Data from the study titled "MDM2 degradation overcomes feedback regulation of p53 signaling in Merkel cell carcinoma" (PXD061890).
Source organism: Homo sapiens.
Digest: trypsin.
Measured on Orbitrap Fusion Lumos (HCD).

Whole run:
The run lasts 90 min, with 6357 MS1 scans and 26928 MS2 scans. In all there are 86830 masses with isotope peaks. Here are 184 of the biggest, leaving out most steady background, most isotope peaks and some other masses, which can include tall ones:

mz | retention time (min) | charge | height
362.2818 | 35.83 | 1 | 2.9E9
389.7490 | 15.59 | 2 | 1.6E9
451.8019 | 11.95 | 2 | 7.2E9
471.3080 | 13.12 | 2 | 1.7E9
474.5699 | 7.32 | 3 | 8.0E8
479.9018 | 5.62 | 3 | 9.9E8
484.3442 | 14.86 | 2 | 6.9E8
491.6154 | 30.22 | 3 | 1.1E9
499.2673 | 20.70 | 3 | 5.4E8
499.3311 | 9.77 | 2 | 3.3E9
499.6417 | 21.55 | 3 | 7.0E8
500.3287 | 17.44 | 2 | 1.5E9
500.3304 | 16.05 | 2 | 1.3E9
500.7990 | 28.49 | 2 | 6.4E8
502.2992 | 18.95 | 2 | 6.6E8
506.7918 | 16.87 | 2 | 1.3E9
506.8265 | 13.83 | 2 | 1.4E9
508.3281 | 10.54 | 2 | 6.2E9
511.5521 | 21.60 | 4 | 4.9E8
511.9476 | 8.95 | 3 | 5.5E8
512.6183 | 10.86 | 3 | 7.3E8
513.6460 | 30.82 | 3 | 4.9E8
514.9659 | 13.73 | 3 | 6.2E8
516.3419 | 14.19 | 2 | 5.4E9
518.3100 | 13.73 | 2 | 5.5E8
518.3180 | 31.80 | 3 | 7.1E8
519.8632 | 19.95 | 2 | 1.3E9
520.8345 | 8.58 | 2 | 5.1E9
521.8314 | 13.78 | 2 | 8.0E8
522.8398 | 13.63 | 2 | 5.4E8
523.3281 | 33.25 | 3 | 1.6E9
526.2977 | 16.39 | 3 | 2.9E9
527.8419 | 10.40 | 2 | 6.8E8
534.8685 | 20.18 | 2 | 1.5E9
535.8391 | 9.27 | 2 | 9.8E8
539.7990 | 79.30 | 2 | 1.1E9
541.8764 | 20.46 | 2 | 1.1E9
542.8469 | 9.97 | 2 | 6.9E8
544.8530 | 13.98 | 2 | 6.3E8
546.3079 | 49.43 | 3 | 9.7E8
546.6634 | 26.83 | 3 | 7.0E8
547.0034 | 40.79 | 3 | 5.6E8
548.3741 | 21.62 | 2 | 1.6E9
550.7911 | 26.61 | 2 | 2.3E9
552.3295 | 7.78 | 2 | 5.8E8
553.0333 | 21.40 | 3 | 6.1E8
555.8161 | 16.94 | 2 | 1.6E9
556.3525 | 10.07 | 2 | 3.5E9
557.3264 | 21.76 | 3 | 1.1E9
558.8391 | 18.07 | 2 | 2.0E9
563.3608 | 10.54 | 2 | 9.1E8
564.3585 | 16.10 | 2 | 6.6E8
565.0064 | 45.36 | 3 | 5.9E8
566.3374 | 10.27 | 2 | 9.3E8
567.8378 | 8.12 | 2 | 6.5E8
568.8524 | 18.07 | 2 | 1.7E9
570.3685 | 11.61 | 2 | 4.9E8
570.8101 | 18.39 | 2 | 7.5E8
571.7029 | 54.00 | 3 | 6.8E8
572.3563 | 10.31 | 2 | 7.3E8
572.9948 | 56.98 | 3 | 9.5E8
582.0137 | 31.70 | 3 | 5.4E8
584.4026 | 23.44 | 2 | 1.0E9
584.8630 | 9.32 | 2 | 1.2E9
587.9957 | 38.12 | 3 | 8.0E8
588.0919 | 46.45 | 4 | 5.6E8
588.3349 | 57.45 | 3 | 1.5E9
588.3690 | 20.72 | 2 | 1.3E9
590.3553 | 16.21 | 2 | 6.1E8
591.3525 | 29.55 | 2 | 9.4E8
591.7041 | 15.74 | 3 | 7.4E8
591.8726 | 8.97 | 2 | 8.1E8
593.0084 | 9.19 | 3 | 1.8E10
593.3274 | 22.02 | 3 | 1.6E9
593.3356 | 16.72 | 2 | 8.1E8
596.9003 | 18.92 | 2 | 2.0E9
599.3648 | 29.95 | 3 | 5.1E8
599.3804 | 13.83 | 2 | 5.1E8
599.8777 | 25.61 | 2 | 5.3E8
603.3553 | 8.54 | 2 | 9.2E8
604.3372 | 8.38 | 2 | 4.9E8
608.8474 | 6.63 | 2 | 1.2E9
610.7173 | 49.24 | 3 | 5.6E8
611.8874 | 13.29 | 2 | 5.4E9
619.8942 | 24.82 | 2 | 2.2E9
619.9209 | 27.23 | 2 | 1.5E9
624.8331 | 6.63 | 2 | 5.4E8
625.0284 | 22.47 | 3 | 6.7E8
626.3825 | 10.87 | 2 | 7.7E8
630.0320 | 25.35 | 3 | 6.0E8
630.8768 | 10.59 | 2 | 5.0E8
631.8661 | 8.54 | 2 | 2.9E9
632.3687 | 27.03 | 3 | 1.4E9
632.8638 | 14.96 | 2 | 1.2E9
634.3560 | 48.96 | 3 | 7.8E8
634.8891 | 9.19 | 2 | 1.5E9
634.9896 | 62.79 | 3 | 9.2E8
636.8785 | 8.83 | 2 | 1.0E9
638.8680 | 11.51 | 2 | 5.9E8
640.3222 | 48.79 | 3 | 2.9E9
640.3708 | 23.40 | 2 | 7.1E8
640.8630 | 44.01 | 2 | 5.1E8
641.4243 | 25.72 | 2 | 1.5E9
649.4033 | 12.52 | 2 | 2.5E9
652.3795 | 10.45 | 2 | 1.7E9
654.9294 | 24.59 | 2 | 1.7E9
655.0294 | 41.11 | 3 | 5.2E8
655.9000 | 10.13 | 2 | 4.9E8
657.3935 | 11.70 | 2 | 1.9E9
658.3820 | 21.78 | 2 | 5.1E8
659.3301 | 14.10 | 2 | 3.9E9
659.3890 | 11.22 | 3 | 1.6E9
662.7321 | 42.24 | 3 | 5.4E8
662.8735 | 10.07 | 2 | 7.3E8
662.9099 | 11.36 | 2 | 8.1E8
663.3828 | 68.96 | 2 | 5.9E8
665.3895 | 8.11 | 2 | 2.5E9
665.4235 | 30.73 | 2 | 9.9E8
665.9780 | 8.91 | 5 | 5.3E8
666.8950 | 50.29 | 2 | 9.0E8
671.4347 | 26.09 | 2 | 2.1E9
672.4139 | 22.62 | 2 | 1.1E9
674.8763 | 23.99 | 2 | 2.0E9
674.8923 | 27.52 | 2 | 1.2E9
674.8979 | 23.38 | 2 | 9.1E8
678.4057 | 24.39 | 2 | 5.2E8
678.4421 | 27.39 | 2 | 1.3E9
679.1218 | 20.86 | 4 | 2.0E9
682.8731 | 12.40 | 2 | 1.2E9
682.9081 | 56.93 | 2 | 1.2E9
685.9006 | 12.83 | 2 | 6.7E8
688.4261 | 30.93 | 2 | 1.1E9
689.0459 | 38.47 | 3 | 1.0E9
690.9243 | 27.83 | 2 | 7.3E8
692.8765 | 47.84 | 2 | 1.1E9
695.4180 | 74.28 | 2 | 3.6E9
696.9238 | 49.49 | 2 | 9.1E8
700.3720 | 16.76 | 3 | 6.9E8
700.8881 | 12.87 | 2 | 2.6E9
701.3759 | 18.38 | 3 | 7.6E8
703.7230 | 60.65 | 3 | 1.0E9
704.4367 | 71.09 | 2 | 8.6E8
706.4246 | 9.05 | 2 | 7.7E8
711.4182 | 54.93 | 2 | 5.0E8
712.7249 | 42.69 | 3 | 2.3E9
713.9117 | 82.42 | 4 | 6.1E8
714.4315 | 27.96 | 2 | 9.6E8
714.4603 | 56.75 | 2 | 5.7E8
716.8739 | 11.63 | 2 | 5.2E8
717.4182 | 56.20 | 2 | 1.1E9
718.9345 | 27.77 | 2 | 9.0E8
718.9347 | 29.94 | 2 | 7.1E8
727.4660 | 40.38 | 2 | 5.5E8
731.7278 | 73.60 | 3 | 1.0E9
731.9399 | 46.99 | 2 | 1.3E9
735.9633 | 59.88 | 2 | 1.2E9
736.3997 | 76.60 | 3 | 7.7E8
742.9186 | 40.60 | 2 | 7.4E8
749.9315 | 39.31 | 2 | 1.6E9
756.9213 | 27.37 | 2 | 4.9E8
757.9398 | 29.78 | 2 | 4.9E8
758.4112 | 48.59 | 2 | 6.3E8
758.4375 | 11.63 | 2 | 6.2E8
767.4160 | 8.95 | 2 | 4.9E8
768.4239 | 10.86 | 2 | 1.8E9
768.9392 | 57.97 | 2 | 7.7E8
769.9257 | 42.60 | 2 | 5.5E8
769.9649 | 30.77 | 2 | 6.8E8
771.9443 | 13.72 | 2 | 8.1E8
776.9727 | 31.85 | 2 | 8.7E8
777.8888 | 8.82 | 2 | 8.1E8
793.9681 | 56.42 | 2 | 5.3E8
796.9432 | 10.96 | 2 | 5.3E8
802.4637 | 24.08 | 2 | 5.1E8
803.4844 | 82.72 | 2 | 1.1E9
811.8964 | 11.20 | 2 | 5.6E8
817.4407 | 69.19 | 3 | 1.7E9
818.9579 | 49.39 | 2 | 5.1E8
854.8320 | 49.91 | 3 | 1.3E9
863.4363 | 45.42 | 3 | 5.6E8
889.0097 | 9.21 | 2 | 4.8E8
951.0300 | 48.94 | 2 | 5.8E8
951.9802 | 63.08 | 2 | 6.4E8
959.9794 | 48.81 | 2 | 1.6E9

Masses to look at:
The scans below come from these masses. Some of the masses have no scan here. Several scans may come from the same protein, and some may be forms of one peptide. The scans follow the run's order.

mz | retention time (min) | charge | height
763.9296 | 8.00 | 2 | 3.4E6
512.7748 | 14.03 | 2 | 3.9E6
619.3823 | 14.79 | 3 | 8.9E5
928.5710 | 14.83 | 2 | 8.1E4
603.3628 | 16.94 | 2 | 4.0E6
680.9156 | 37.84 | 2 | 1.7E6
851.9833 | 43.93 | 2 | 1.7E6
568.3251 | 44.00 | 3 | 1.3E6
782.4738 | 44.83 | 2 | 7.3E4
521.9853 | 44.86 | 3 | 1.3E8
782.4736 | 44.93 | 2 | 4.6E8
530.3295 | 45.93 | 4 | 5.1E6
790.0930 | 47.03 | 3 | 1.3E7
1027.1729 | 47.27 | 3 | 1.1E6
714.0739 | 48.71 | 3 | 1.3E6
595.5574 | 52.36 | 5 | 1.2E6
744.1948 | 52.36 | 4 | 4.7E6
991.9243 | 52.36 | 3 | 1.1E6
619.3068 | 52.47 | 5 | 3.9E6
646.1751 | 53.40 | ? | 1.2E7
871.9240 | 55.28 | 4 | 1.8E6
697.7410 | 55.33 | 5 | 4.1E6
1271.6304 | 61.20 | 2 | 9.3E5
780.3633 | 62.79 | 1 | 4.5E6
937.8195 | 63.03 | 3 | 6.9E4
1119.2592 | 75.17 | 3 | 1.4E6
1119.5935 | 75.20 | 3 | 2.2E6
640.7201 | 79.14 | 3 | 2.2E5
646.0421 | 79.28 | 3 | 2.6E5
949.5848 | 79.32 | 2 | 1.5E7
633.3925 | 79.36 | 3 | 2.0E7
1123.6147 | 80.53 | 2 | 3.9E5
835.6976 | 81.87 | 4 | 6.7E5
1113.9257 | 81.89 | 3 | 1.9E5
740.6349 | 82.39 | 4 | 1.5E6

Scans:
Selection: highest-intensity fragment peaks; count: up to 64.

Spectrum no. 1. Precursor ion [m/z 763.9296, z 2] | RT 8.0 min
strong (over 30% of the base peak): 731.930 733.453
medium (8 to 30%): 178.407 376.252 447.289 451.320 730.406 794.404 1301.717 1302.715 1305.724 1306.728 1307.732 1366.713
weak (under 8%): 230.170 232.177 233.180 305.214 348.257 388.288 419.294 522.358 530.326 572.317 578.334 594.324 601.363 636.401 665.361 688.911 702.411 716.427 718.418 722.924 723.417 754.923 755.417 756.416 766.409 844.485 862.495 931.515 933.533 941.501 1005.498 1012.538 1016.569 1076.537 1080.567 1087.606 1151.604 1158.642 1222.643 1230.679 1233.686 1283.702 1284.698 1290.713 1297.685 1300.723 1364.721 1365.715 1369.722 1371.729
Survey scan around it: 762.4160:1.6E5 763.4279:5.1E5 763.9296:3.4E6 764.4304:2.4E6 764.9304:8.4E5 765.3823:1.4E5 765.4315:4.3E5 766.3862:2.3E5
Ranked matches:
  (+304.21)-AAM(+15.99)AEPNAK(+304.21) (confidence 99%)
Protein: Squalene monooxygenase (SQLE, Q14534)
Peak annotations: 305.21 intact tag, 348.26 a1+, 376.25 b1+, 419.29 a2+, 447.29 b2+, 451.32 y1+, 522.36 y2+, 530.33 b3-CH4SO+, 594.32 b3+, 601.36 b4-CH4SO+, 636.40 y3+, 665.36 b4+, 716.43 y4-NH3+, 730.41 b5-CH4SO+, 731.93 precursor-CH4SO++, 733.45 y4+, 754.92 precursor-H2O++, 755.42 precursor-NH3++, 766.41 a5+, 794.40 b5+, 844.49 y5-H2O+, 862.50 y5+, 933.53 y6+, 941.50 b7-CH4SO+, 1005.50 b7+, 1012.54 b8-CH4SO+, 1016.57 y7-CH4SO+, 1076.54 b8+, 1080.57 y7+, 1087.61 y8-CH4SO+, 1151.60 y8+

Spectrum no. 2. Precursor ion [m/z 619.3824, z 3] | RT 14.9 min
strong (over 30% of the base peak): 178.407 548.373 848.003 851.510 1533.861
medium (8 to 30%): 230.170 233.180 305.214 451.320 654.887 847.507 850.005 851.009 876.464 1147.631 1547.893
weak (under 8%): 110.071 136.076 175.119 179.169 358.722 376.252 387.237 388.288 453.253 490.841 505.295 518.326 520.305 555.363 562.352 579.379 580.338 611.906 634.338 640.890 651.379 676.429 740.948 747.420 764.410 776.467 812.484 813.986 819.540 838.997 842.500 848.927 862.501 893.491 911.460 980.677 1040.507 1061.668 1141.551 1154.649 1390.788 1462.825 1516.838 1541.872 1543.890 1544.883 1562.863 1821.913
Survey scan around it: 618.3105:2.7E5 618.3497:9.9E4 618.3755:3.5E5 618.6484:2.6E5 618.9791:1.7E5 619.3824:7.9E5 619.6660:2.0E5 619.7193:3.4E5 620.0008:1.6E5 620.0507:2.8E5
Ranked matches:
  (+304.21)-AEELEK(+304.21)PK(+304.21) (confidence 99%)
Protein: Craniofacial development protein 1 (CFDP1, Q9UEE9)
Peak annotations: 305.21 intact tag, 376.25 b1+, 451.32 y1+, 490.84 y3++, 505.30 b2+, 548.37 y2+, 555.36 y4++, 611.91 y5++, 634.34 b3+, 654.89 b6++, 676.43 y6++, 740.95 y7++, 747.42 b4+, 876.46 b5+, 980.68 y3+

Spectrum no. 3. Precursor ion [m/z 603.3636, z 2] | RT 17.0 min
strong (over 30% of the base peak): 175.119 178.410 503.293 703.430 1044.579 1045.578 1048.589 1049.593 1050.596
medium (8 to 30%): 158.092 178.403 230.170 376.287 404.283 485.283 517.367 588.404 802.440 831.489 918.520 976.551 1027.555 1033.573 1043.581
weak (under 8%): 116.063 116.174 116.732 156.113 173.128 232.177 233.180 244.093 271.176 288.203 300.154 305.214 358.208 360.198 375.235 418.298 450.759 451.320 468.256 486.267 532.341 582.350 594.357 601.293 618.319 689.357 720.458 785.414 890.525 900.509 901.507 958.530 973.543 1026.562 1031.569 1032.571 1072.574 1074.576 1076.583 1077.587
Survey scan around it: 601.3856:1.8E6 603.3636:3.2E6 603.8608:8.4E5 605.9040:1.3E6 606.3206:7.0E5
Ranked matches:
  (+304.21)-VLEGQSLR (confidence 90%)
  (+304.21)-VLGEQSLR (confidence 5%)
These differ by one swap of neighbours.
Protein: Sialic acid-binding Ig-like lectin 7 (SIGLEC7, Q9Y286) (or a close relative)
Peak annotations (best match): 158.09 y1-NH3+, 175.12 y1+, 271.18 y2-NH3+, 288.20 y2+, 300.15 internal LEG, 305.21 intact tag, 358.21 y3-NH3+, 375.24 y3+, 376.29 a1+, 404.28 b1+, 485.28 y4-H2O+, 486.27 y4-NH3+, 503.29 y4+, 517.37 b2+, 594.36 precursor-H2O++, 689.36 y6+, 703.43 b4+, 785.41 y7-NH3+, 802.44 y7+, 831.49 b5+, 890.53 a6+, 900.51 b6-H2O+, 901.51 b6-H2O+ isotope, 918.52 b6+

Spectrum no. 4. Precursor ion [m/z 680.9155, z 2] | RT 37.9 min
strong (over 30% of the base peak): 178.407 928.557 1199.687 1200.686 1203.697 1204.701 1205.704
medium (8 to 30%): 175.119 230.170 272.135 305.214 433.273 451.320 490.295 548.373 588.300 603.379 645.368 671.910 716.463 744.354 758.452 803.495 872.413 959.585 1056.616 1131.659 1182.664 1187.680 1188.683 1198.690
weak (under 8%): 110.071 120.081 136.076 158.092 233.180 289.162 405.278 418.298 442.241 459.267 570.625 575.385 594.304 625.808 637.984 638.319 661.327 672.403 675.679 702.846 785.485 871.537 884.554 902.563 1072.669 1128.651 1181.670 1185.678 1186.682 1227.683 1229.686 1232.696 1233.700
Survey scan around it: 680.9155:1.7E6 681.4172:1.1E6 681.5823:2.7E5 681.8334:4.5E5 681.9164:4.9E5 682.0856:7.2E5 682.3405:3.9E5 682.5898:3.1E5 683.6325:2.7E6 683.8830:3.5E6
Ranked matches:
  (+304.21)-QGLLSVGIGGR (confidence 99%)
Protein: Protein strawberry notch homolog 2 (SBNO2, Q9Y2G9)
Peak annotations: 158.09 y1-NH3+, 175.12 y1+, 272.14 y3-NH3+, 289.16 y3+, 305.21 intact tag, 405.28 a1+, 433.27 b1+, 442.24 y5-NH3+, 459.27 y5+, 490.30 b2+, 575.39 a3+, 603.38 b3+, 645.37 y7+, 671.91 precursor-H2O++, 672.40 precursor-NH3++, 716.46 b4+, 758.45 y8+, 785.49 b5-H2O+, 803.50 b5+, 871.54 y9+, 884.55 b6-H2O+, 902.56 b6+, 928.56 y10+, 959.59 b7+, 1072.67 b8+

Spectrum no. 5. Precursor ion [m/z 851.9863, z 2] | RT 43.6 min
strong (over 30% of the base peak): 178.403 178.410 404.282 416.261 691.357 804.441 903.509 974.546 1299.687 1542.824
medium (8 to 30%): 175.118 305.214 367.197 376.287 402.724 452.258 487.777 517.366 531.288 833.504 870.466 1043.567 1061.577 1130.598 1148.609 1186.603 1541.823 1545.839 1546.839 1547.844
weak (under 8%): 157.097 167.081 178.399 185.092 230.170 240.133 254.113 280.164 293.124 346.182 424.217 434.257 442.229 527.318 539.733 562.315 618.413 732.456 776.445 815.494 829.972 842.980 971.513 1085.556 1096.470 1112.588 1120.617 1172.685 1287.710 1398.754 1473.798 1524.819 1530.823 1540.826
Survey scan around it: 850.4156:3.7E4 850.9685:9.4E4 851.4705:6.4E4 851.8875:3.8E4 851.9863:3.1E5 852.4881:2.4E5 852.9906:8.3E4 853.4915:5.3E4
Ranked matches:
  (+304.21)-VLTNTPLEDQLR (confidence 99%)
Protein: Ubiquitin-like modifier-activating enzyme 1 (UBA1, P22314)
Peak annotations: 175.12 y1+, 305.21 intact tag, 376.29 a1+, 404.28 b1+, 416.26 y3+, 517.37 b2+, 531.29 y4+, 618.41 b3+, 732.46 b4+, 815.49 b5-H2O+, 833.50 b5+, 842.98 precursor-H2O++, 870.47 y7+, 971.51 y8+, 1085.56 y9+, 1172.69 b8+, 1186.60 y10+, 1287.71 b9+, 1299.69 y11+

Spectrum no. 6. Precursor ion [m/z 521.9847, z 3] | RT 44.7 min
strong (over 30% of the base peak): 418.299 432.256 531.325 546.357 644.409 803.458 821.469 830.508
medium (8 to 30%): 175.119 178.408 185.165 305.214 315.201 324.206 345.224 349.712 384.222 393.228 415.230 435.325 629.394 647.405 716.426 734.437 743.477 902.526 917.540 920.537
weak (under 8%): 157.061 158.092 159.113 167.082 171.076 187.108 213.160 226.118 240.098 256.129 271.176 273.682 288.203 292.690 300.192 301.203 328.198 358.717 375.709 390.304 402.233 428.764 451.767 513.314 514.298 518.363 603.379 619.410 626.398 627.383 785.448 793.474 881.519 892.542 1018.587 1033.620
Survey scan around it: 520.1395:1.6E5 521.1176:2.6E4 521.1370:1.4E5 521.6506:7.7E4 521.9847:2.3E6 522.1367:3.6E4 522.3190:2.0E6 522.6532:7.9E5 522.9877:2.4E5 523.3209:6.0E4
Ranked matches:
  (+304.21)-LQTSSVLVSGLR (confidence 99%)
Protein: Ubiquitin-like modifier-activating enzyme 1 (UBA1, P22314)
Peak annotations: 158.09 y1-NH3+, 159.11 internal SV-CO, 175.12 y1+, 185.17 internal VL-CO, 187.11 internal SV, 213.16 internal VL, 271.18 y2-NH3+, 288.20 y2+, 300.19 internal SVL, 305.21 intact tag, 328.20 y3-NH3+, 345.22 y3+, 390.30 a1+, 415.23 y4-NH3+, 418.30 b1+, 432.26 y4+, 513.31 y5-H2O+, 514.30 y5-NH3+, 518.36 a2+, 531.33 y5+, 546.36 b2+, 619.41 a3+, 626.40 y6-H2O+, 627.38 y6-NH3+, 629.39 b3-H2O+, 644.41 y6+, 647.41 b3+, 716.43 b4-H2O+, 734.44 b4+, 743.48 y7+, 793.47 a5+, 803.46 b5-H2O+, 821.47 b5+, 830.51 y8+, 892.54 a6+, 902.53 b6-H2O+, 917.54 y9+, 920.54 b6+, 1018.59 y10+, 1033.62 b7+

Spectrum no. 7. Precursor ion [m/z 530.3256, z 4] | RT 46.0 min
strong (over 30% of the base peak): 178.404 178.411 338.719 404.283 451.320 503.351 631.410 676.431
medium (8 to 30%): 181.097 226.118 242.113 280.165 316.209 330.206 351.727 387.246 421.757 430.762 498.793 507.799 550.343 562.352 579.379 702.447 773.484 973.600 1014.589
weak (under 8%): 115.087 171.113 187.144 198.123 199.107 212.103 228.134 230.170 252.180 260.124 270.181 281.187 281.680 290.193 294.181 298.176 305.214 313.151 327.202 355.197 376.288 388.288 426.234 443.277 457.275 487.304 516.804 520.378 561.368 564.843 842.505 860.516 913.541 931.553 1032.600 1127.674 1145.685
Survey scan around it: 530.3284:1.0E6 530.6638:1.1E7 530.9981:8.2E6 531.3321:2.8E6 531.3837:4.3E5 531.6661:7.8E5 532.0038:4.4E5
Ranked matches:
  (+304.21)-VVQAASATLPTVPQK(+304.21) (confidence 99%)
Protein: Transcription factor Sp2 (SP2, Q02086)
Peak annotations: 171.11 internal PT-CO, 181.10 internal PT-H2O, 198.12 internal PQ-CO, 199.11 internal PT, 226.12 internal PQ, 228.13 internal VQ, 242.11 internal SAT-H2O, 260.12 internal SAT, 280.17 internal PTV-H2O, 281.68 y2-NH3++, 290.19 y2++, 298.18 internal PTV, 305.21 intact tag, 330.21 y3-NH3++, 338.72 y3++, 376.29 a1+, 404.28 b1+, 426.23 internal TVPQ, 451.32 y1+, 487.30 y6++, 503.35 b2+, 561.37 y2-H2O+, 562.35 y2-NH3+, 579.38 y2+, 631.41 b3+, 676.43 y3+, 702.45 b4+, 773.48 b5+, 842.51 b6-H2O+, 860.52 b6+, 913.54 b7-H2O+, 931.55 b7+, 973.60 y6+, 1014.59 b8-H2O+, 1032.60 b8+, 1127.67 b9-H2O+, 1145.69 b9+

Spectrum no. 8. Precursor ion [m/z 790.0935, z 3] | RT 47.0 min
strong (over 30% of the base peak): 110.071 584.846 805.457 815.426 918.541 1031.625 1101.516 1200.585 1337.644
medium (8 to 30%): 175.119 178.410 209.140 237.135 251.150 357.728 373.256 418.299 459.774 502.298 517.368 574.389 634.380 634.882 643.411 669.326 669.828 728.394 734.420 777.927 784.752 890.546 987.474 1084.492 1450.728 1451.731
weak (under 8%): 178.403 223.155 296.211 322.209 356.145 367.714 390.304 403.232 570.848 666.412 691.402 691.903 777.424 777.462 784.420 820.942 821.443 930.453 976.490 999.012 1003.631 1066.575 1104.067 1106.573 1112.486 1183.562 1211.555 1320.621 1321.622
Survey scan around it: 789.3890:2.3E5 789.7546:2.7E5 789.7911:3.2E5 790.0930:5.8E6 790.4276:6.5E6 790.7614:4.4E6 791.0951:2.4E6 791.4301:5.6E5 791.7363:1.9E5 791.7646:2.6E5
Ranked matches:
  (+304.21)-LVGC(+57.02)AIIHVNGDSPEEVVR (confidence 99%)
Protein: 2-oxoadipate dehydrogenase complex component E1 (DHTKD1, Q96HY7)
Peak annotations: 110.07 Imm-H, 175.12 y1+, 209.14 internal HV-CO, 223.16 internal IH-CO, 237.14 internal HV, 251.15 internal IH, 356.15 internal PEE, 373.26 y3+, 390.30 a1+, 418.30 b1+, 502.30 y4+, 517.37 b2+, 574.39 b3+, 584.85 b8++, 634.38 b9++, 634.88 b9++ isotope, 669.33 y12++, 669.83 y12++ isotope, 691.40 b10++, 691.90 b10++ isotope, 728.39 y6+, 734.42 b4+, 777.42 b12++, 777.46 a5+, 784.42 precursor-NH3+++, 784.75 precursor-NH3+++ isotope, 805.46 b5+, 815.43 y7+, 820.94 b13++, 821.44 b13++ isotope, 890.55 a6+, 918.54 b6+, 930.45 y8+, 987.47 y9+, 1003.63 a7+, 1031.63 b7+, 1084.49 y10-NH3+, 1101.52 y10+, 1183.56 y11-NH3+, 1200.59 y11+, 1320.62 y12-NH3+, 1321.62 y12-NH3+ isotope, 1337.64 y12+, 1450.73 y13+, 1451.73 y13+ isotope

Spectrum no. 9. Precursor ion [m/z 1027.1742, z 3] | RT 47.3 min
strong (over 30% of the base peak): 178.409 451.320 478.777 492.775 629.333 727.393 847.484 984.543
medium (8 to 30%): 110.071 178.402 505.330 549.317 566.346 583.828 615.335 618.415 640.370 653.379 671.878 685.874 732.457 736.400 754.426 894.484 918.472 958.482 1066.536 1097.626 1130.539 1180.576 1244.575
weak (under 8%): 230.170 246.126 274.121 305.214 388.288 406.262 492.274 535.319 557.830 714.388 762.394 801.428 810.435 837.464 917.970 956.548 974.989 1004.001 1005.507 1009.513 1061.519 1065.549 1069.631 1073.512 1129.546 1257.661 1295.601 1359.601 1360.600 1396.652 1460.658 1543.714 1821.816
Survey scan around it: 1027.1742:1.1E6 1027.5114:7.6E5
Ranked matches:
  (+304.21)-TVINDHIC(+57.02)LTFTDNGN(+0.98)GM(+15.99)TSDK(+304.21) as its M+1 isotope (confidence 85%)
Protein: MORC family CW-type zinc finger protein 3 (MORC3, Q14149)
Peak annotations: 110.07 Imm-H, 246.13 internal IC(+57.02)-CO, 274.12 internal IC(+57.02), 305.21 intact tag, 406.26 b1+, 451.32 y1+, 492.78 b6++, 505.33 b2+, 549.32 b7++, 566.35 y2+, 618.42 b3+, 629.33 b8++, 653.38 y3+, 685.87 b9++, 727.39 b10-H2O++, 732.46 b4+, 736.40 b10++, 754.43 y4+, 837.46 y5-CH4SO+, 847.48 b5+, 894.48 y6-CH4SO+, 917.97 b13++, 918.47 b13++ isotope, 956.55 a6+, 958.48 y6+, 974.99 b14++, 984.54 b6+, 1005.51 precursor-CH4SO+++, 1009.51 y7-CH4SO+, 1066.54 y8-CH4SO+, 1069.63 a7+, 1073.51 y7+, 1097.63 b7+, 1130.54 y8+, 1180.58 y9-CH4SO+, 1244.58 y9+, 1257.66 b8+, 1295.60 y10-CH4SO+, 1359.60 y10+, 1360.60 y10+ isotope, 1396.65 y11-CH4SO+, 1460.66 y11+, 1543.71 y12-CH4SO+

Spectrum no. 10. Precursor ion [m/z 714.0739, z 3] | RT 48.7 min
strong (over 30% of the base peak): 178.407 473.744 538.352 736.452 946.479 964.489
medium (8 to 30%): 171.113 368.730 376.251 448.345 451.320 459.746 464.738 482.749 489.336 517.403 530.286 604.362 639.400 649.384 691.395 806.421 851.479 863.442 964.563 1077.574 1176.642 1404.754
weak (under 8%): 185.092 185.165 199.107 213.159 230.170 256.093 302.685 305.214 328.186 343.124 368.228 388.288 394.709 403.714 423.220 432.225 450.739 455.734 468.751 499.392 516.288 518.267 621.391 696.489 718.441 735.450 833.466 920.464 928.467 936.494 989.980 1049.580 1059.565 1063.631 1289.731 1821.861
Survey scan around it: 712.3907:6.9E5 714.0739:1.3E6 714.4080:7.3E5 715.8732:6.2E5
Ranked matches:
  (+304.21)-ALDSDGTLVLDPTSK(+304.21) (confidence 99%)
Protein: Exosome complex component RRP46 (EXOSC5, Q9NQT4)
Peak annotations: 171.11 internal PT-CO, 185.17 internal LV-CO, 199.11 internal PT, 213.16 internal LV, 305.21 intact tag, 328.19 internal VLD, 368.73 y4++, 376.25 b1+, 451.32 y1+, 489.34 b2+, 538.35 y2+, 604.36 b3+, 621.39 y3-H2O+, 639.40 y3+, 691.40 b4+, 718.44 y4-H2O+, 736.45 y4+, 806.42 b5+, 833.47 y5-H2O+, 851.48 y5+, 863.44 b6+, 936.49 a7+, 946.48 b7-H2O+, 964.49 b7+, 964.56 y6+, 1049.58 a8+, 1059.57 b8-H2O+, 1063.63 y7+, 1077.57 b8+, 1176.64 b9+, 1289.73 b10+, 1404.75 b11+

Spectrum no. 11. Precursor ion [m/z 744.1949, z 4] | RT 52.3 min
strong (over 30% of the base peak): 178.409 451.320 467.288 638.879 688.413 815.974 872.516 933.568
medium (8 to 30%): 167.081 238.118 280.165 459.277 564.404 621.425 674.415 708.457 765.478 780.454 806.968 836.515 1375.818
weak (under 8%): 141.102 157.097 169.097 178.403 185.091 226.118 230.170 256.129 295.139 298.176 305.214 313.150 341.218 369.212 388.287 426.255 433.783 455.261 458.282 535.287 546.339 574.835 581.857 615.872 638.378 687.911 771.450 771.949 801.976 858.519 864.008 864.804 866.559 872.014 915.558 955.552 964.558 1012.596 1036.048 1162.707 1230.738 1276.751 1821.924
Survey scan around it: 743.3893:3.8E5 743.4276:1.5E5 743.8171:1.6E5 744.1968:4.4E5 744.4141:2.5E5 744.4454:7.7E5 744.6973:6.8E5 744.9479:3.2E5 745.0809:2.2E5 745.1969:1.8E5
Ranked matches:
  (+304.21)-EK(+304.21)PQANVPSALPSLPAGSGLK(+304.21) (confidence 99%)
Protein: Craniofacial development protein 1 (CFDP1, Q9UEE9)
Peak annotations: 141.10 internal PA-CO, 157.10 internal PS-CO, 167.08 internal PS-H2O, 169.10 internal PA, 185.09 internal PS, 226.12 internal PQ, 238.12 internal PSA-H2O, 256.13 internal PSA, 280.17 internal LPS-H2O, 298.18 internal LPS, 305.21 intact tag, 313.15 internal PAGS, 369.21 internal PSAL, 433.78 b2++, 451.32 y1+, 458.28 y7-H2O++, 467.29 y7++, 546.34 b4++, 564.40 y2+, 581.86 b5++, 615.87 y10++, 621.43 y3+, 638.88 b6++, 688.41 b7++, 708.46 y4+, 765.48 y5+, 771.45 b9-H2O++, 771.95 b9-NH3++, 780.45 b9++, 806.97 b10-H2O++, 815.97 b10++, 836.52 y6+, 864.01 b11-NH3++, 866.56 b2+, 872.52 b11++, 915.56 y7-H2O+, 933.57 y7+, 955.55 b13-H2O++, 964.56 b13++, 1012.60 b14-NH3++, 1162.71 b5+, 1230.74 y10+, 1276.75 b6+, 1375.82 b7+

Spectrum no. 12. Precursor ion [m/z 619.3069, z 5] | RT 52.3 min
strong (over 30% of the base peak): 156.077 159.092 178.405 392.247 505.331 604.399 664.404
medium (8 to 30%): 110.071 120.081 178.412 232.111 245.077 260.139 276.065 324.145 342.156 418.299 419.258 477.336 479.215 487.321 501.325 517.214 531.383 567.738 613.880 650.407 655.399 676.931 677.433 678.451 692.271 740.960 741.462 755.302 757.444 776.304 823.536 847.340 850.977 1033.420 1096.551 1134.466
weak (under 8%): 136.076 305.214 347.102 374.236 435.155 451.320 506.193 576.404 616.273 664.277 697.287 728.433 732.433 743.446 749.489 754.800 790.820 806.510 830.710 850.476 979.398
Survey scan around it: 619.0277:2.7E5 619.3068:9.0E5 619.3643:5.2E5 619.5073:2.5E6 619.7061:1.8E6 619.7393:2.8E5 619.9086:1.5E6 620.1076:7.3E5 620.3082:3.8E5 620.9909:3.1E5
Ranked matches:
  (+304.21)-SLVLQRPQTWADC(+57.02)VTWAC(+57.02)HHWH (confidence 99%)
Protein: Ubiquitin-like modifier-activating enzyme 1 (UBA1, P22314)
Peak annotations: 110.07 Imm-H, 156.08 y1+, 159.09 Imm-W, 276.07 internal DC(+57.02), 305.21 intact tag, 324.15 y2-H2O+, 342.16 y2+, 347.10 internal ADC(+57.02), 392.25 b1+, 435.16 internal C(+57.02)HH, 477.34 a2+, 479.22 y3+, 487.32 b2-H2O+, 501.33 b6++, 505.33 b2+, 506.19 internal AC(+57.02)HH, 517.21 y7++, 567.74 y8++, 576.40 a3+, 604.40 b3+, 613.88 b8++, 616.27 y4+, 655.40 b9-H2O++, 664.40 b9++, 697.29 y10++, 754.80 y11++, 755.30 y11++ isotope, 757.44 b10++, 776.30 y5+, 847.34 y6+, 850.48 b12++, 850.98 b12++ isotope, 1033.42 y7+, 1134.47 y8+

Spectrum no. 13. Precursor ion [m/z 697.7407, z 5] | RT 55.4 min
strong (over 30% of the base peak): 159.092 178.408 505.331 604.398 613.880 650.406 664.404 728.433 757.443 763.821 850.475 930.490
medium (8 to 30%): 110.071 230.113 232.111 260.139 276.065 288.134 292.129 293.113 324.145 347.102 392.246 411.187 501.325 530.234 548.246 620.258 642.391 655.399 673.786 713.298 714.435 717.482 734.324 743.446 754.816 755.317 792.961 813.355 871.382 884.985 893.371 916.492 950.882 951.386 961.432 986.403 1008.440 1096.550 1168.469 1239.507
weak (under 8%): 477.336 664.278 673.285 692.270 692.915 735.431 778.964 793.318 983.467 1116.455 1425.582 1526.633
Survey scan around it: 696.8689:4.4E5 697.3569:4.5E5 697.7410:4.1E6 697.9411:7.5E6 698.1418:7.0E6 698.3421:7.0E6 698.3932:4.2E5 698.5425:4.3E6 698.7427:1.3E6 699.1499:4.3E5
Relative to scan 12, this peptide measures about 392.17 Da heavier. Recurring here: that scan's b1+, b2+, b3+, b6++, b8++, b9++, b10++ and b12++. Moved by the same mass: scan 12's y1+ to 548.25 (y4+ here), y2+ to 734.32 (y5+ here), y3+ to 871.38 (y6+ here), y4+ to 1008.44 (y7+ here), y5+ to 1168.47 (y8+ here).
Ranked matches:
  (+304.21)-SLVLQRPQTWADC(+57.02)VTWAC(+57.02)HHWHTQY (confidence 99%)
Protein: Ubiquitin-like modifier-activating enzyme 1 (UBA1, P22314)
Peak annotations: 110.07 Imm-H, 159.09 Imm-W, 230.11 internal QT, 260.14 internal TW-CO, 276.07 internal DC(+57.02), 288.13 internal TW, 292.13 y2-H2O+, 293.11 y2-NH3+, 324.15 internal HW, 347.10 internal ADC(+57.02), 392.25 b1+, 411.19 y3+, 477.34 a2+, 501.33 b6++, 505.33 b2+, 530.23 y4-H2O+, 548.25 y4+, 604.40 b3+, 613.88 b8++, 620.26 y9++, 655.40 b9-H2O++, 664.40 b9++, 713.30 y10++, 717.48 b4+, 734.32 y5+, 754.82 y11-H2O++, 755.32 y11-H2O++ isotope, 757.44 b10++, 763.82 y11++, 792.96 b11++, 813.36 y12++, 850.48 b12++, 871.38 y6+, 893.37 y13++, 930.49 b13++, 950.88 y14++, 951.39 y14++ isotope, 986.40 y15++, 1008.44 y7+, 1168.47 y8+, 1239.51 y9+, 1425.58 y10+, 1526.63 y11+

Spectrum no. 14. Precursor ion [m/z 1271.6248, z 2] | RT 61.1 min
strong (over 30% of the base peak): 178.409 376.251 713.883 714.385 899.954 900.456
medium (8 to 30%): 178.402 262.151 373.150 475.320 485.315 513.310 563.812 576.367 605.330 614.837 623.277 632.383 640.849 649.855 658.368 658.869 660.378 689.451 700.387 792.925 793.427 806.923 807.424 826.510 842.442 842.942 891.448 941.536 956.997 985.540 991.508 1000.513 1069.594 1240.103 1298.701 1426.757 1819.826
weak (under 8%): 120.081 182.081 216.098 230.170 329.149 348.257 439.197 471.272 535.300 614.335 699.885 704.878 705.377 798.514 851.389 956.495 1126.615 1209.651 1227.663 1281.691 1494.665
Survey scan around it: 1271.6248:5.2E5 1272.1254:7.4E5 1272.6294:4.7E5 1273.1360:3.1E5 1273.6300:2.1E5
Ranked matches:
  (+304.21)-AVTLHDQGTAQWADLSSQFY (confidence 90%)
Protein: Ubiquitin-like modifier-activating enzyme 1 (UBA1, P22314)
Peak annotations: 120.08 Imm-F, 182.08 y1+, 329.15 y2+, 348.26 a1+, 373.15 internal WAD, 376.25 b1+, 439.20 y3-H2O+, 475.32 b2+, 576.37 b3+, 640.85 b10-H2O++, 649.86 b10++, 689.45 b4+, 704.88 b11-H2O++, 705.38 b11-NH3++, 713.88 b11++, 714.39 b11++ isotope, 798.51 a5+, 806.92 b12++, 826.51 b5+, 842.44 b13++, 842.94 b13++ isotope, 891.45 b14-NH3++, 899.95 b14++, 941.54 b6+, 956.50 b15++, 991.51 b16-NH3++, 1069.59 b7+, 1126.62 b8+, 1209.65 b9-H2O+, 1227.66 b9+, 1298.70 b10+, 1426.76 b11+

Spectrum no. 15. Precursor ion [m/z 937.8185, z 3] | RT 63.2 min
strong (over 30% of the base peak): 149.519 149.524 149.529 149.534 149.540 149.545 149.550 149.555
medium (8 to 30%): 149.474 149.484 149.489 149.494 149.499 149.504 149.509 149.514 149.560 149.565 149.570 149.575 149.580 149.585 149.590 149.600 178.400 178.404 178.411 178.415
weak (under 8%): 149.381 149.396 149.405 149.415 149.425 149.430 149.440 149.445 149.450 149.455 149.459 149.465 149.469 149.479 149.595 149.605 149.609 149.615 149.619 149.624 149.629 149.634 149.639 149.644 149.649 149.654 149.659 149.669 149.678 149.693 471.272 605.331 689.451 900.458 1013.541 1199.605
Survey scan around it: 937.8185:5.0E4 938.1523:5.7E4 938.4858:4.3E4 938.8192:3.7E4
Ranked matches:
  (+304.21)-AVTLHDQGTAQWADLSSQFYLR (confidence 60%)
Protein: Ubiquitin-like modifier-activating enzyme 1 (UBA1, P22314), if the peptide is right
Peak annotations: 471.27 b6++, 605.33 b9-H2O++, 689.45 b4+, 900.46 y7+, 1013.54 y8+, 1199.61 y10+

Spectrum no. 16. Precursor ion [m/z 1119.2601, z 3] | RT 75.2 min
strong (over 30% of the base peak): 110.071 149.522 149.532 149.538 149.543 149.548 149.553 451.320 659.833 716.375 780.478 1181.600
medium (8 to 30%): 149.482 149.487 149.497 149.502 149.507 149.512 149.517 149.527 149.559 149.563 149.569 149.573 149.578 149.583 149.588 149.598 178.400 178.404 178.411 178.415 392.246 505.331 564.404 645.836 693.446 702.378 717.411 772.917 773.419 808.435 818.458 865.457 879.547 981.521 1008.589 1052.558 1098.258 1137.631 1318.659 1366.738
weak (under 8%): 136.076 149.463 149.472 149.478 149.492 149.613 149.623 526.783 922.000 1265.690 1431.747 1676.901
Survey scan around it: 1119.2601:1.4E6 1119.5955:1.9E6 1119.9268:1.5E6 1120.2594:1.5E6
Ranked matches:
  (+304.21)-SIPDTYAEHLIAGGLM(+15.99)TQEEVSEIK(+304.21) (confidence 99%)
Protein: 2-oxoadipate dehydrogenase complex component E1 (DHTKD1, Q96HY7)
Peak annotations: 110.07 Imm-H, 136.08 Imm-Y, 392.25 b1+, 451.32 y1+, 505.33 b2+, 564.40 y2+, 659.83 b9++, 693.45 y3+, 716.38 b10++, 717.41 b4+, 772.92 b11++, 773.42 b11++ isotope, 780.48 y4+, 808.44 b12++, 818.46 b5+, 865.46 b14++, 879.55 y5+, 922.00 b15++, 981.52 b6+, 1008.59 y6+, 1052.56 b7+, 1137.63 y7+, 1181.60 b8+, 1265.69 y8+, 1318.66 b9+, 1366.74 y9+, 1431.75 b10+, 1676.90 y13-CH4SO+

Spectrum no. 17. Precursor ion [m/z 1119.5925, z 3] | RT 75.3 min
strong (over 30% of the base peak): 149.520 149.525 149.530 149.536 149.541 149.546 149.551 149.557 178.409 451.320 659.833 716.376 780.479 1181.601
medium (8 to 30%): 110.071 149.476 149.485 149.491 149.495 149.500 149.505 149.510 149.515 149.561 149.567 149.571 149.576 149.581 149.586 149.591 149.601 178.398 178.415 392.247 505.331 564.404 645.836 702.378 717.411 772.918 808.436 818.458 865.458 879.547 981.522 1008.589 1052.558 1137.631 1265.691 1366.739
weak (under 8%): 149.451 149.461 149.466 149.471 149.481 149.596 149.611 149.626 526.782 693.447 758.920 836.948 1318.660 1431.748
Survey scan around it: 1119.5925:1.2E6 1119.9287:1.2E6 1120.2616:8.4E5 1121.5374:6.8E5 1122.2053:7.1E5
Ranked matches:
  (+304.21)-SIPDTYAEHLIAGGLM(+15.99)TQEEVSEIK(+304.21) as its M+1 isotope (confidence 99%)
Protein: 2-oxoadipate dehydrogenase complex component E1 (DHTKD1, Q96HY7)
Peak annotations: 110.07 Imm-H, 392.25 b1+, 451.32 y1+, 505.33 b2+, 564.40 y2+, 659.83 b9++, 693.45 y3+, 716.38 b10++, 717.41 b4+, 772.92 b11++, 780.48 y4+, 808.44 b12++, 818.46 b5+, 836.95 b13++, 865.46 b14++, 879.55 y5+, 981.52 b6+, 1008.59 y6+, 1052.56 b7+, 1137.63 y7+, 1181.60 b8+, 1265.69 y8+, 1318.66 b9+, 1366.74 y9+, 1431.75 b10+

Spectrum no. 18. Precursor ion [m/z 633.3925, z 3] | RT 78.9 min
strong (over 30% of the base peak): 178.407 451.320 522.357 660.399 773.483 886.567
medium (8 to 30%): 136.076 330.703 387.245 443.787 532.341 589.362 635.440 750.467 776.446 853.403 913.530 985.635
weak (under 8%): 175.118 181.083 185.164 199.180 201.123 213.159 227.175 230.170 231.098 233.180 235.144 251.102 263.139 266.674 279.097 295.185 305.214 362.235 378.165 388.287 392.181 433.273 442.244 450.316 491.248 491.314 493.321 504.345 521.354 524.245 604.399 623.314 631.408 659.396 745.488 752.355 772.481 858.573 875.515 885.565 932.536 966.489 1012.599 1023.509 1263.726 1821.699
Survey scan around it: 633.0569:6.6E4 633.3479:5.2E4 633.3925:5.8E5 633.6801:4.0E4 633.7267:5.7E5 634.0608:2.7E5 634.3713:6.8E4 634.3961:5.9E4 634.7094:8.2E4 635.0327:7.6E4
Ranked matches:
  (+304.21)-GAVGALLVYDIAK(+304.21) (confidence 99%)
Protein: Ras-related protein Rab-11B (RAB11B, Q15907) (or a close relative)
Peak annotations: 136.08 Imm-Y, 185.16 internal LV-CO, 199.18 internal LL-CO, 213.16 internal LV, 227.18 internal LL, 235.14 internal VY-CO, 251.10 internal YD-CO, 263.14 internal VY, 279.10 internal YD, 305.21 intact tag, 362.24 b1+, 378.17 internal VYD, 392.18 internal YDI, 433.27 b2+, 451.32 y1+, 491.25 internal LVYD, 504.35 a3+, 522.36 y2+, 532.34 b3+, 589.36 b4+, 635.44 y3+, 660.40 b5+, 745.49 a6+, 750.47 y4+, 773.48 b6+, 858.57 a7+, 886.57 b7+, 913.53 y5+, 985.64 b8+, 1012.60 y6+, 1263.73 b10+

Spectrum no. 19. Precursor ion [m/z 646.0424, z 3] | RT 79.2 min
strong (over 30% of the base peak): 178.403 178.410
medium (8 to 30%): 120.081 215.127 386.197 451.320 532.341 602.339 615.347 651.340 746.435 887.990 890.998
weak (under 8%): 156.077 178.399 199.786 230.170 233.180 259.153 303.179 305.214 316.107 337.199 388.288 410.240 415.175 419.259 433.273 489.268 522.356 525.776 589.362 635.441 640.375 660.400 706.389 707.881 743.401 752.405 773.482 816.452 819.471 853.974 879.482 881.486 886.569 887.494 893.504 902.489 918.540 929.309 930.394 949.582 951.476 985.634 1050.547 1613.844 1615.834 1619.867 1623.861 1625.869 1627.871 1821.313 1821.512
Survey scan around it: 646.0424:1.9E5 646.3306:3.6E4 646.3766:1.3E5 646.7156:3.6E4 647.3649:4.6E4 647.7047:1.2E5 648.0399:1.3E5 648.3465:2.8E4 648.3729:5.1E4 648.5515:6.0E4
Compared with scan 18, this peptide measures about 37.95 Da heavier. Shared peaks include scan 18's b4+, b5+, b6+, b7+, b8+, y1+, y2+ and y3+. Shifted by that mass: scan 18's y5+ to 951.48, y6+ to 1050.55.
Ranked matches:
  (+304.21)-GAVGALLVYDIAK(+304.21) with a calcium ion in place of two protons (+37.947 Da) (unlocalised) (confidence 90%)
Protein: Ras-related protein Rab-11B (RAB11B, Q15907) (or a close relative)
Peak annotations: 305.21 intact tag, 386.20 y4-NH3++, 433.27 b2+, 451.32 y1+, 522.36 y2+, 525.78 y6++, 532.34 b3+, 589.36 b4+, 635.44 y3+, 660.40 b5+, 773.48 b6+, 886.57 b7+, 951.48 y5+, 985.63 b8+, 1050.55 y6+

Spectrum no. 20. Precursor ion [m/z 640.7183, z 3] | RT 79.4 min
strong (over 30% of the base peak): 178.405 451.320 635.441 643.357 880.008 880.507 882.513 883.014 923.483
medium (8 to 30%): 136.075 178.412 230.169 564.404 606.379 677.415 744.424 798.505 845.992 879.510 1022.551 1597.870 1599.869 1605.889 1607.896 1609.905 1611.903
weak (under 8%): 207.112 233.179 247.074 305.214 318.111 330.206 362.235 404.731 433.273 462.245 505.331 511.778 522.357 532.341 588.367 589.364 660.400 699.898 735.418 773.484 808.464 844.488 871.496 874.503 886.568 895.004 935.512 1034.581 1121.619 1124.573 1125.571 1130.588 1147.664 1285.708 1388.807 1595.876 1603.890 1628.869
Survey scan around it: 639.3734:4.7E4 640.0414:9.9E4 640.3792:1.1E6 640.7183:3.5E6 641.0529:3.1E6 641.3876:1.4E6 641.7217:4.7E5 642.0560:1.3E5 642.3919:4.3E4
Against scan 18, the neutral mass is about 21.98 Da heavier. Shared peaks include scan 18's b3+, b4+, b5+, b6+, b7+, y1+, y2+ and y3+. Shifted by that mass: scan 18's b10+ to 1285.71, y5+ to 935.51, y6+ to 1034.58.
Ranked matches:
  (+304.21)-GAVGALLVYDIAK(+304.21) and a sodium ion in place of a proton (+21.982 Da), position not fixed by the fragments (confidence 90%)
Protein: Ras-related protein Rab-11B (RAB11B, Q15907) (or a close relative)
Peak annotations: 136.08 Imm-Y, 305.21 intact tag, 362.24 b1+, 433.27 b2+, 451.32 y1+, 505.33 y2-NH3+, 522.36 y2+, 532.34 b3+, 589.36 b4+, 635.44 y3+, 660.40 b5+, 773.48 b6+, 886.57 b7+, 935.51 y5+, 1034.58 y6+, 1147.66 y7+, 1285.71 b10+, 1388.81 y10+

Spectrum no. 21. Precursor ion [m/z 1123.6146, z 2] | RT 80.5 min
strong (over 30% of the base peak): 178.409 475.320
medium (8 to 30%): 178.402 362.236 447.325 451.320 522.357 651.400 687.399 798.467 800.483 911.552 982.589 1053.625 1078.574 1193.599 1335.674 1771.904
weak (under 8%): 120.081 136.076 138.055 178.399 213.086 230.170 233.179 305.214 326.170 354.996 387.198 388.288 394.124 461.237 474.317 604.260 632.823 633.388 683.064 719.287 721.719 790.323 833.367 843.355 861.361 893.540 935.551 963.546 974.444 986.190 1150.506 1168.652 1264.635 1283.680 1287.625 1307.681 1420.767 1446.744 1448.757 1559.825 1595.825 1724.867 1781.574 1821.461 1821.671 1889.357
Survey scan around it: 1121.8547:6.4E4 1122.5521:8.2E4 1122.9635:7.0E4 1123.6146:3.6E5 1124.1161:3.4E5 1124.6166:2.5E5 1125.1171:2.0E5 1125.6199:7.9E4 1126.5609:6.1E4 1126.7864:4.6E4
Ranked matches:
  (+304.21)-GIPDLYDDAAIFEAK(+304.21) (confidence 99%)
Protein: Squalene monooxygenase (SQLE, Q14534)
Peak annotations: 120.08 Imm-F, 136.08 Imm-Y, 213.09 internal PD, 305.21 intact tag, 326.17 internal IPD, 362.24 b1+, 394.12 internal YDD, 447.33 a2+, 451.32 y1+, 461.24 internal AIFE, 475.32 b2+, 522.36 y2+, 604.26 internal PDLYD, 633.39 y3-H2O+, 651.40 y3+, 687.40 b4+, 719.29 internal PDLYDD, 798.47 y4+, 800.48 b5+, 893.54 y5-H2O+, 911.55 y5+, 935.55 a6+, 963.55 b6+, 982.59 y6+, 1053.63 y7+, 1078.57 b7+, 1168.65 y8+, 1193.60 b8+, 1264.64 b9+, 1283.68 y9+, 1307.68 a10+, 1335.67 b10+, 1420.77 a11+, 1446.74 y10+, 1448.76 b11+, 1559.83 y11+, 1595.83 b12+, 1724.87 b13+, 1771.90 y13+

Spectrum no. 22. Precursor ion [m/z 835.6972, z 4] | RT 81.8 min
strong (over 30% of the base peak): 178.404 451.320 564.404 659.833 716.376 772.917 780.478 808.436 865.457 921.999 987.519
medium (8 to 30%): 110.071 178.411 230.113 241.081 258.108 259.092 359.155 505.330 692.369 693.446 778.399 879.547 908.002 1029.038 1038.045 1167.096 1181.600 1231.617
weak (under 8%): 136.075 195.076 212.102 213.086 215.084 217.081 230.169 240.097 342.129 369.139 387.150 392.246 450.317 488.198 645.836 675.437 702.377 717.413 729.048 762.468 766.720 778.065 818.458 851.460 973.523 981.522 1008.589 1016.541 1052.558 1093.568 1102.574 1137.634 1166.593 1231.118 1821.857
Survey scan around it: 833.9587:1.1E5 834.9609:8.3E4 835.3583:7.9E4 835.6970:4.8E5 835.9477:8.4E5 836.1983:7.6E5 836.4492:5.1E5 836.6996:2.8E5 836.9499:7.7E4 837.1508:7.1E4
Relative to scan 16, the neutral mass is about 16.00 Da lighter. The peaks in common include scan 16's b15++, y1+, y2+, y3+, y4+, y5+, y6+ and y7+.
Ranked matches:
  (+304.21)-SIPDTYAEHLIAGGLMTQEEVSEIK(+304.21) (confidence 99%)
Protein: 2-oxoadipate dehydrogenase complex component E1 (DHTKD1, Q96HY7)
Peak annotations: 110.07 Imm-H, 136.08 Imm-Y, 212.10 internal TQ-H2O, 213.09 internal PD, 217.08 internal DT, 230.11 internal TQ, 240.10 internal QE-H2O, 241.08 internal EE-H2O, 258.11 internal QE, 259.09 internal EE, 359.16 internal TQE, 369.14 internal QEE-H2O, 387.15 internal QEE, 392.25 b1+, 451.32 y1+, 488.20 internal TQEE, 505.33 b2+, 564.40 y2+, 659.83 b9++, 675.44 y3-H2O+, 693.45 y3+, 716.38 b10++, 717.41 b4+, 762.47 y4-H2O+, 772.92 b11++, 780.48 y4+, 808.44 b12++, 818.46 b5+, 865.46 b14++, 879.55 y5+, 922.00 b15++, 981.52 b6+, 987.52 b16++, 1008.59 y6+, 1029.04 b17-H2O++, 1038.05 b17++, 1052.56 b7+, 1093.57 b18-NH3++, 1137.63 y7+, 1166.59 b19++, 1167.10 b19++ isotope, 1181.60 b8+, 1231.12 b20++, 1231.62 b20++ isotope

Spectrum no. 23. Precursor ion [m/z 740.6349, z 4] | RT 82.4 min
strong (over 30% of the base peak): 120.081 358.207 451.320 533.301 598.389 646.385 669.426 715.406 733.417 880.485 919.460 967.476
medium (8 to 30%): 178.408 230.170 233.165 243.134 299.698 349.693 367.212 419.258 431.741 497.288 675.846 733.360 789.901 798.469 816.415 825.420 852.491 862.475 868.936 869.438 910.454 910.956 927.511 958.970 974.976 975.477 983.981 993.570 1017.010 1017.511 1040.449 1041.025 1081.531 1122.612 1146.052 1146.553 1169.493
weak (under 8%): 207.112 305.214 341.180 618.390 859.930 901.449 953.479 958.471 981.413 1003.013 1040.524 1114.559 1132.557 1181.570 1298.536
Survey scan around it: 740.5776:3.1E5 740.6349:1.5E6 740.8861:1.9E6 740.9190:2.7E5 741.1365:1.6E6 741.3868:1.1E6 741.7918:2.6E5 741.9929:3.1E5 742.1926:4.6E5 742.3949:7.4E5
Ranked matches:
  (+304.21)-NNLSFIETSALDSTNVEEAFK(+304.21), carrying a sodium ion in place of a proton (+21.982 Da) at an undetermined site (confidence 90%)
Protein: Ras-related protein Rab-11B (RAB11B, Q15907)
Peak annotations: 120.08 Imm-F, 243.13 internal IE, 299.70 y2++, 305.21 intact tag, 419.26 b1+, 451.32 y1+, 533.30 b2+, 598.39 y2+, 618.39 a3+, 646.39 b3+, 669.43 y3+, 715.41 b4-H2O+, 733.36 y10++, 733.42 b4+, 789.90 y11++, 798.47 y4+, 816.42 y12-H2O++, 825.42 y12++, 852.49 a5+, 859.93 y13-H2O++, 862.48 b5-H2O+, 868.94 y13++, 869.44 y13++ isotope, 880.49 b5+, 910.45 y14-H2O++, 910.96 y14-H2O++ isotope, 919.46 y14++, 927.51 y5+, 974.98 y15-H2O++, 975.48 y15-NH3++, 983.98 y15++, 993.57 b6+, 1040.52 y16++, 1041.03 y16++ isotope, 1122.61 b7+

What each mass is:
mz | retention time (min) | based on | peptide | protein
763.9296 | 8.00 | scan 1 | (+304.21)-AAM(+15.99)AEPNAK(+304.21) | SQLE
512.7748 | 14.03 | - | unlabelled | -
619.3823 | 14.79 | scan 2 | (+304.21)-AEELEK(+304.21)PK(+304.21) | CFDP1
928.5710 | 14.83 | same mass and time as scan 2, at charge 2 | (+304.21)-AEELEK(+304.21)PK(+304.21) | CFDP1
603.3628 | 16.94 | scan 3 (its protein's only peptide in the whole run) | (+304.21)-VLEGQSLR | SIGLEC7 (or a close relative) (rests on one peptide)
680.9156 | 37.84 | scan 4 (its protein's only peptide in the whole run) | (+304.21)-QGLLSVGIGGR | SBNO2 (rests on one peptide)
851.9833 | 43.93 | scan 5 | (+304.21)-VLTNTPLEDQLR | UBA1
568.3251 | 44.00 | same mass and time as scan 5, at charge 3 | (+304.21)-VLTNTPLEDQLR | UBA1
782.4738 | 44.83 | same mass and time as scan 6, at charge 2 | (+304.21)-LQTSSVLVSGLR | UBA1
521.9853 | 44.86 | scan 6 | (+304.21)-LQTSSVLVSGLR | UBA1
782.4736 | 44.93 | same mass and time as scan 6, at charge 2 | (+304.21)-LQTSSVLVSGLR | UBA1
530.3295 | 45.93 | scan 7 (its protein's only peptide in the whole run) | (+304.21)-VVQAASATLPTVPQK(+304.21) | SP2 (rests on one peptide)
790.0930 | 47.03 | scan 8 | (+304.21)-LVGC(+57.02)AIIHVNGDSPEEVVR | DHTKD1
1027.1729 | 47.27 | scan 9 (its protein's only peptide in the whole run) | (+304.21)-TVINDHIC(+57.02)LTFTDNGN(+0.98)GM(+15.99)TSDK(+304.21) as its M+1 isotope | MORC3 (rests on one peptide)
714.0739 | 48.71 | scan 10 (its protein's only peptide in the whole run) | (+304.21)-ALDSDGTLVLDPTSK(+304.21) | EXOSC5 (rests on one peptide)
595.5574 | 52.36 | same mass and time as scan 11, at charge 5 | (+304.21)-EK(+304.21)PQANVPSALPSLPAGSGLK(+304.21) | CFDP1
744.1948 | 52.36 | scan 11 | (+304.21)-EK(+304.21)PQANVPSALPSLPAGSGLK(+304.21) | CFDP1
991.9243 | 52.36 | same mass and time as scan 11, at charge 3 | (+304.21)-EK(+304.21)PQANVPSALPSLPAGSGLK(+304.21) | CFDP1
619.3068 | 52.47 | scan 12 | (+304.21)-SLVLQRPQTWADC(+57.02)VTWAC(+57.02)HHWH | UBA1
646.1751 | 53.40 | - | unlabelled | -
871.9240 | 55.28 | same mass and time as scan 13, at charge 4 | (+304.21)-SLVLQRPQTWADC(+57.02)VTWAC(+57.02)HHWHTQY | UBA1
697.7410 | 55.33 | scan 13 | (+304.21)-SLVLQRPQTWADC(+57.02)VTWAC(+57.02)HHWHTQY | UBA1
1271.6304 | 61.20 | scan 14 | (+304.21)-AVTLHDQGTAQWADLSSQFY | UBA1
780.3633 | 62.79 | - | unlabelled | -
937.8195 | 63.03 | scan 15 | (+304.21)-AVTLHDQGTAQWADLSSQFYLR (uncertain) | UBA1, if the peptide is right
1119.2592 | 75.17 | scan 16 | (+304.21)-SIPDTYAEHLIAGGLM(+15.99)TQEEVSEIK(+304.21) | DHTKD1
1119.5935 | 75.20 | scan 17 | (+304.21)-SIPDTYAEHLIAGGLM(+15.99)TQEEVSEIK(+304.21) as its M+1 isotope | DHTKD1
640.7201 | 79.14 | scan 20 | (+304.21)-GAVGALLVYDIAK(+304.21) and a sodium ion in place of a proton (+21.982 Da), position not fixed by the fragments | RAB11B (or a close relative)
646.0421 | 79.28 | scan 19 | (+304.21)-GAVGALLVYDIAK(+304.21) plus a calcium ion in place of two protons (+37.947 Da), site not determined | RAB11B (or a close relative)
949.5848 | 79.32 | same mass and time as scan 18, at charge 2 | (+304.21)-GAVGALLVYDIAK(+304.21) | RAB11B (or a close relative)
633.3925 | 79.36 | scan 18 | (+304.21)-GAVGALLVYDIAK(+304.21) | RAB11B (or a close relative)
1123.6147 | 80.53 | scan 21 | (+304.21)-GIPDLYDDAAIFEAK(+304.21) | SQLE
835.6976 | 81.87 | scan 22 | (+304.21)-SIPDTYAEHLIAGGLMTQEEVSEIK(+304.21) | DHTKD1
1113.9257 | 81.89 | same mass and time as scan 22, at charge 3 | (+304.21)-SIPDTYAEHLIAGGLMTQEEVSEIK(+304.21) | DHTKD1
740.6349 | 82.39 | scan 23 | (+304.21)-NNLSFIETSALDSTNVEEAFK(+304.21) plus a sodium ion in place of a proton (+21.982 Da), site not determined | RAB11B

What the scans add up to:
- Scans 1 and 21: 2 peptides of Squalene monooxygenase (SQLE, Q14534). These scans cover residues 236-244 and 437-451 of its 574 residues.
- Scans 2 and 11: 2 peptides of Craniofacial development protein 1 (CFDP1, Q9UEE9). These scans cover residues 151-158 and 199-219 of its 299 residues.
- Scans 5, 6, 12, 13 and 14: 5 peptides of Ubiquitin-like modifier-activating enzyme 1 (UBA1, P22314). These scans cover residues 70-81, 98-117, 163-174 and 694-718 of its 1058 residues. Scan 15 may belong here too.
- Scans 8, 16, 17 and 22: 2 peptides of 2-oxoadipate dehydrogenase complex component E1 (DHTKD1, Q96HY7). These scans cover residues 389-407 and 457-481 of its 919 residues.
- Scans 18, 19, 20 and 23: 2 peptides of Ras-related protein Rab-11B (RAB11B, Q15907). These scans cover residues 83-95 and 146-166 of its 218 residues. 1 of the peptides could also come from a close relative.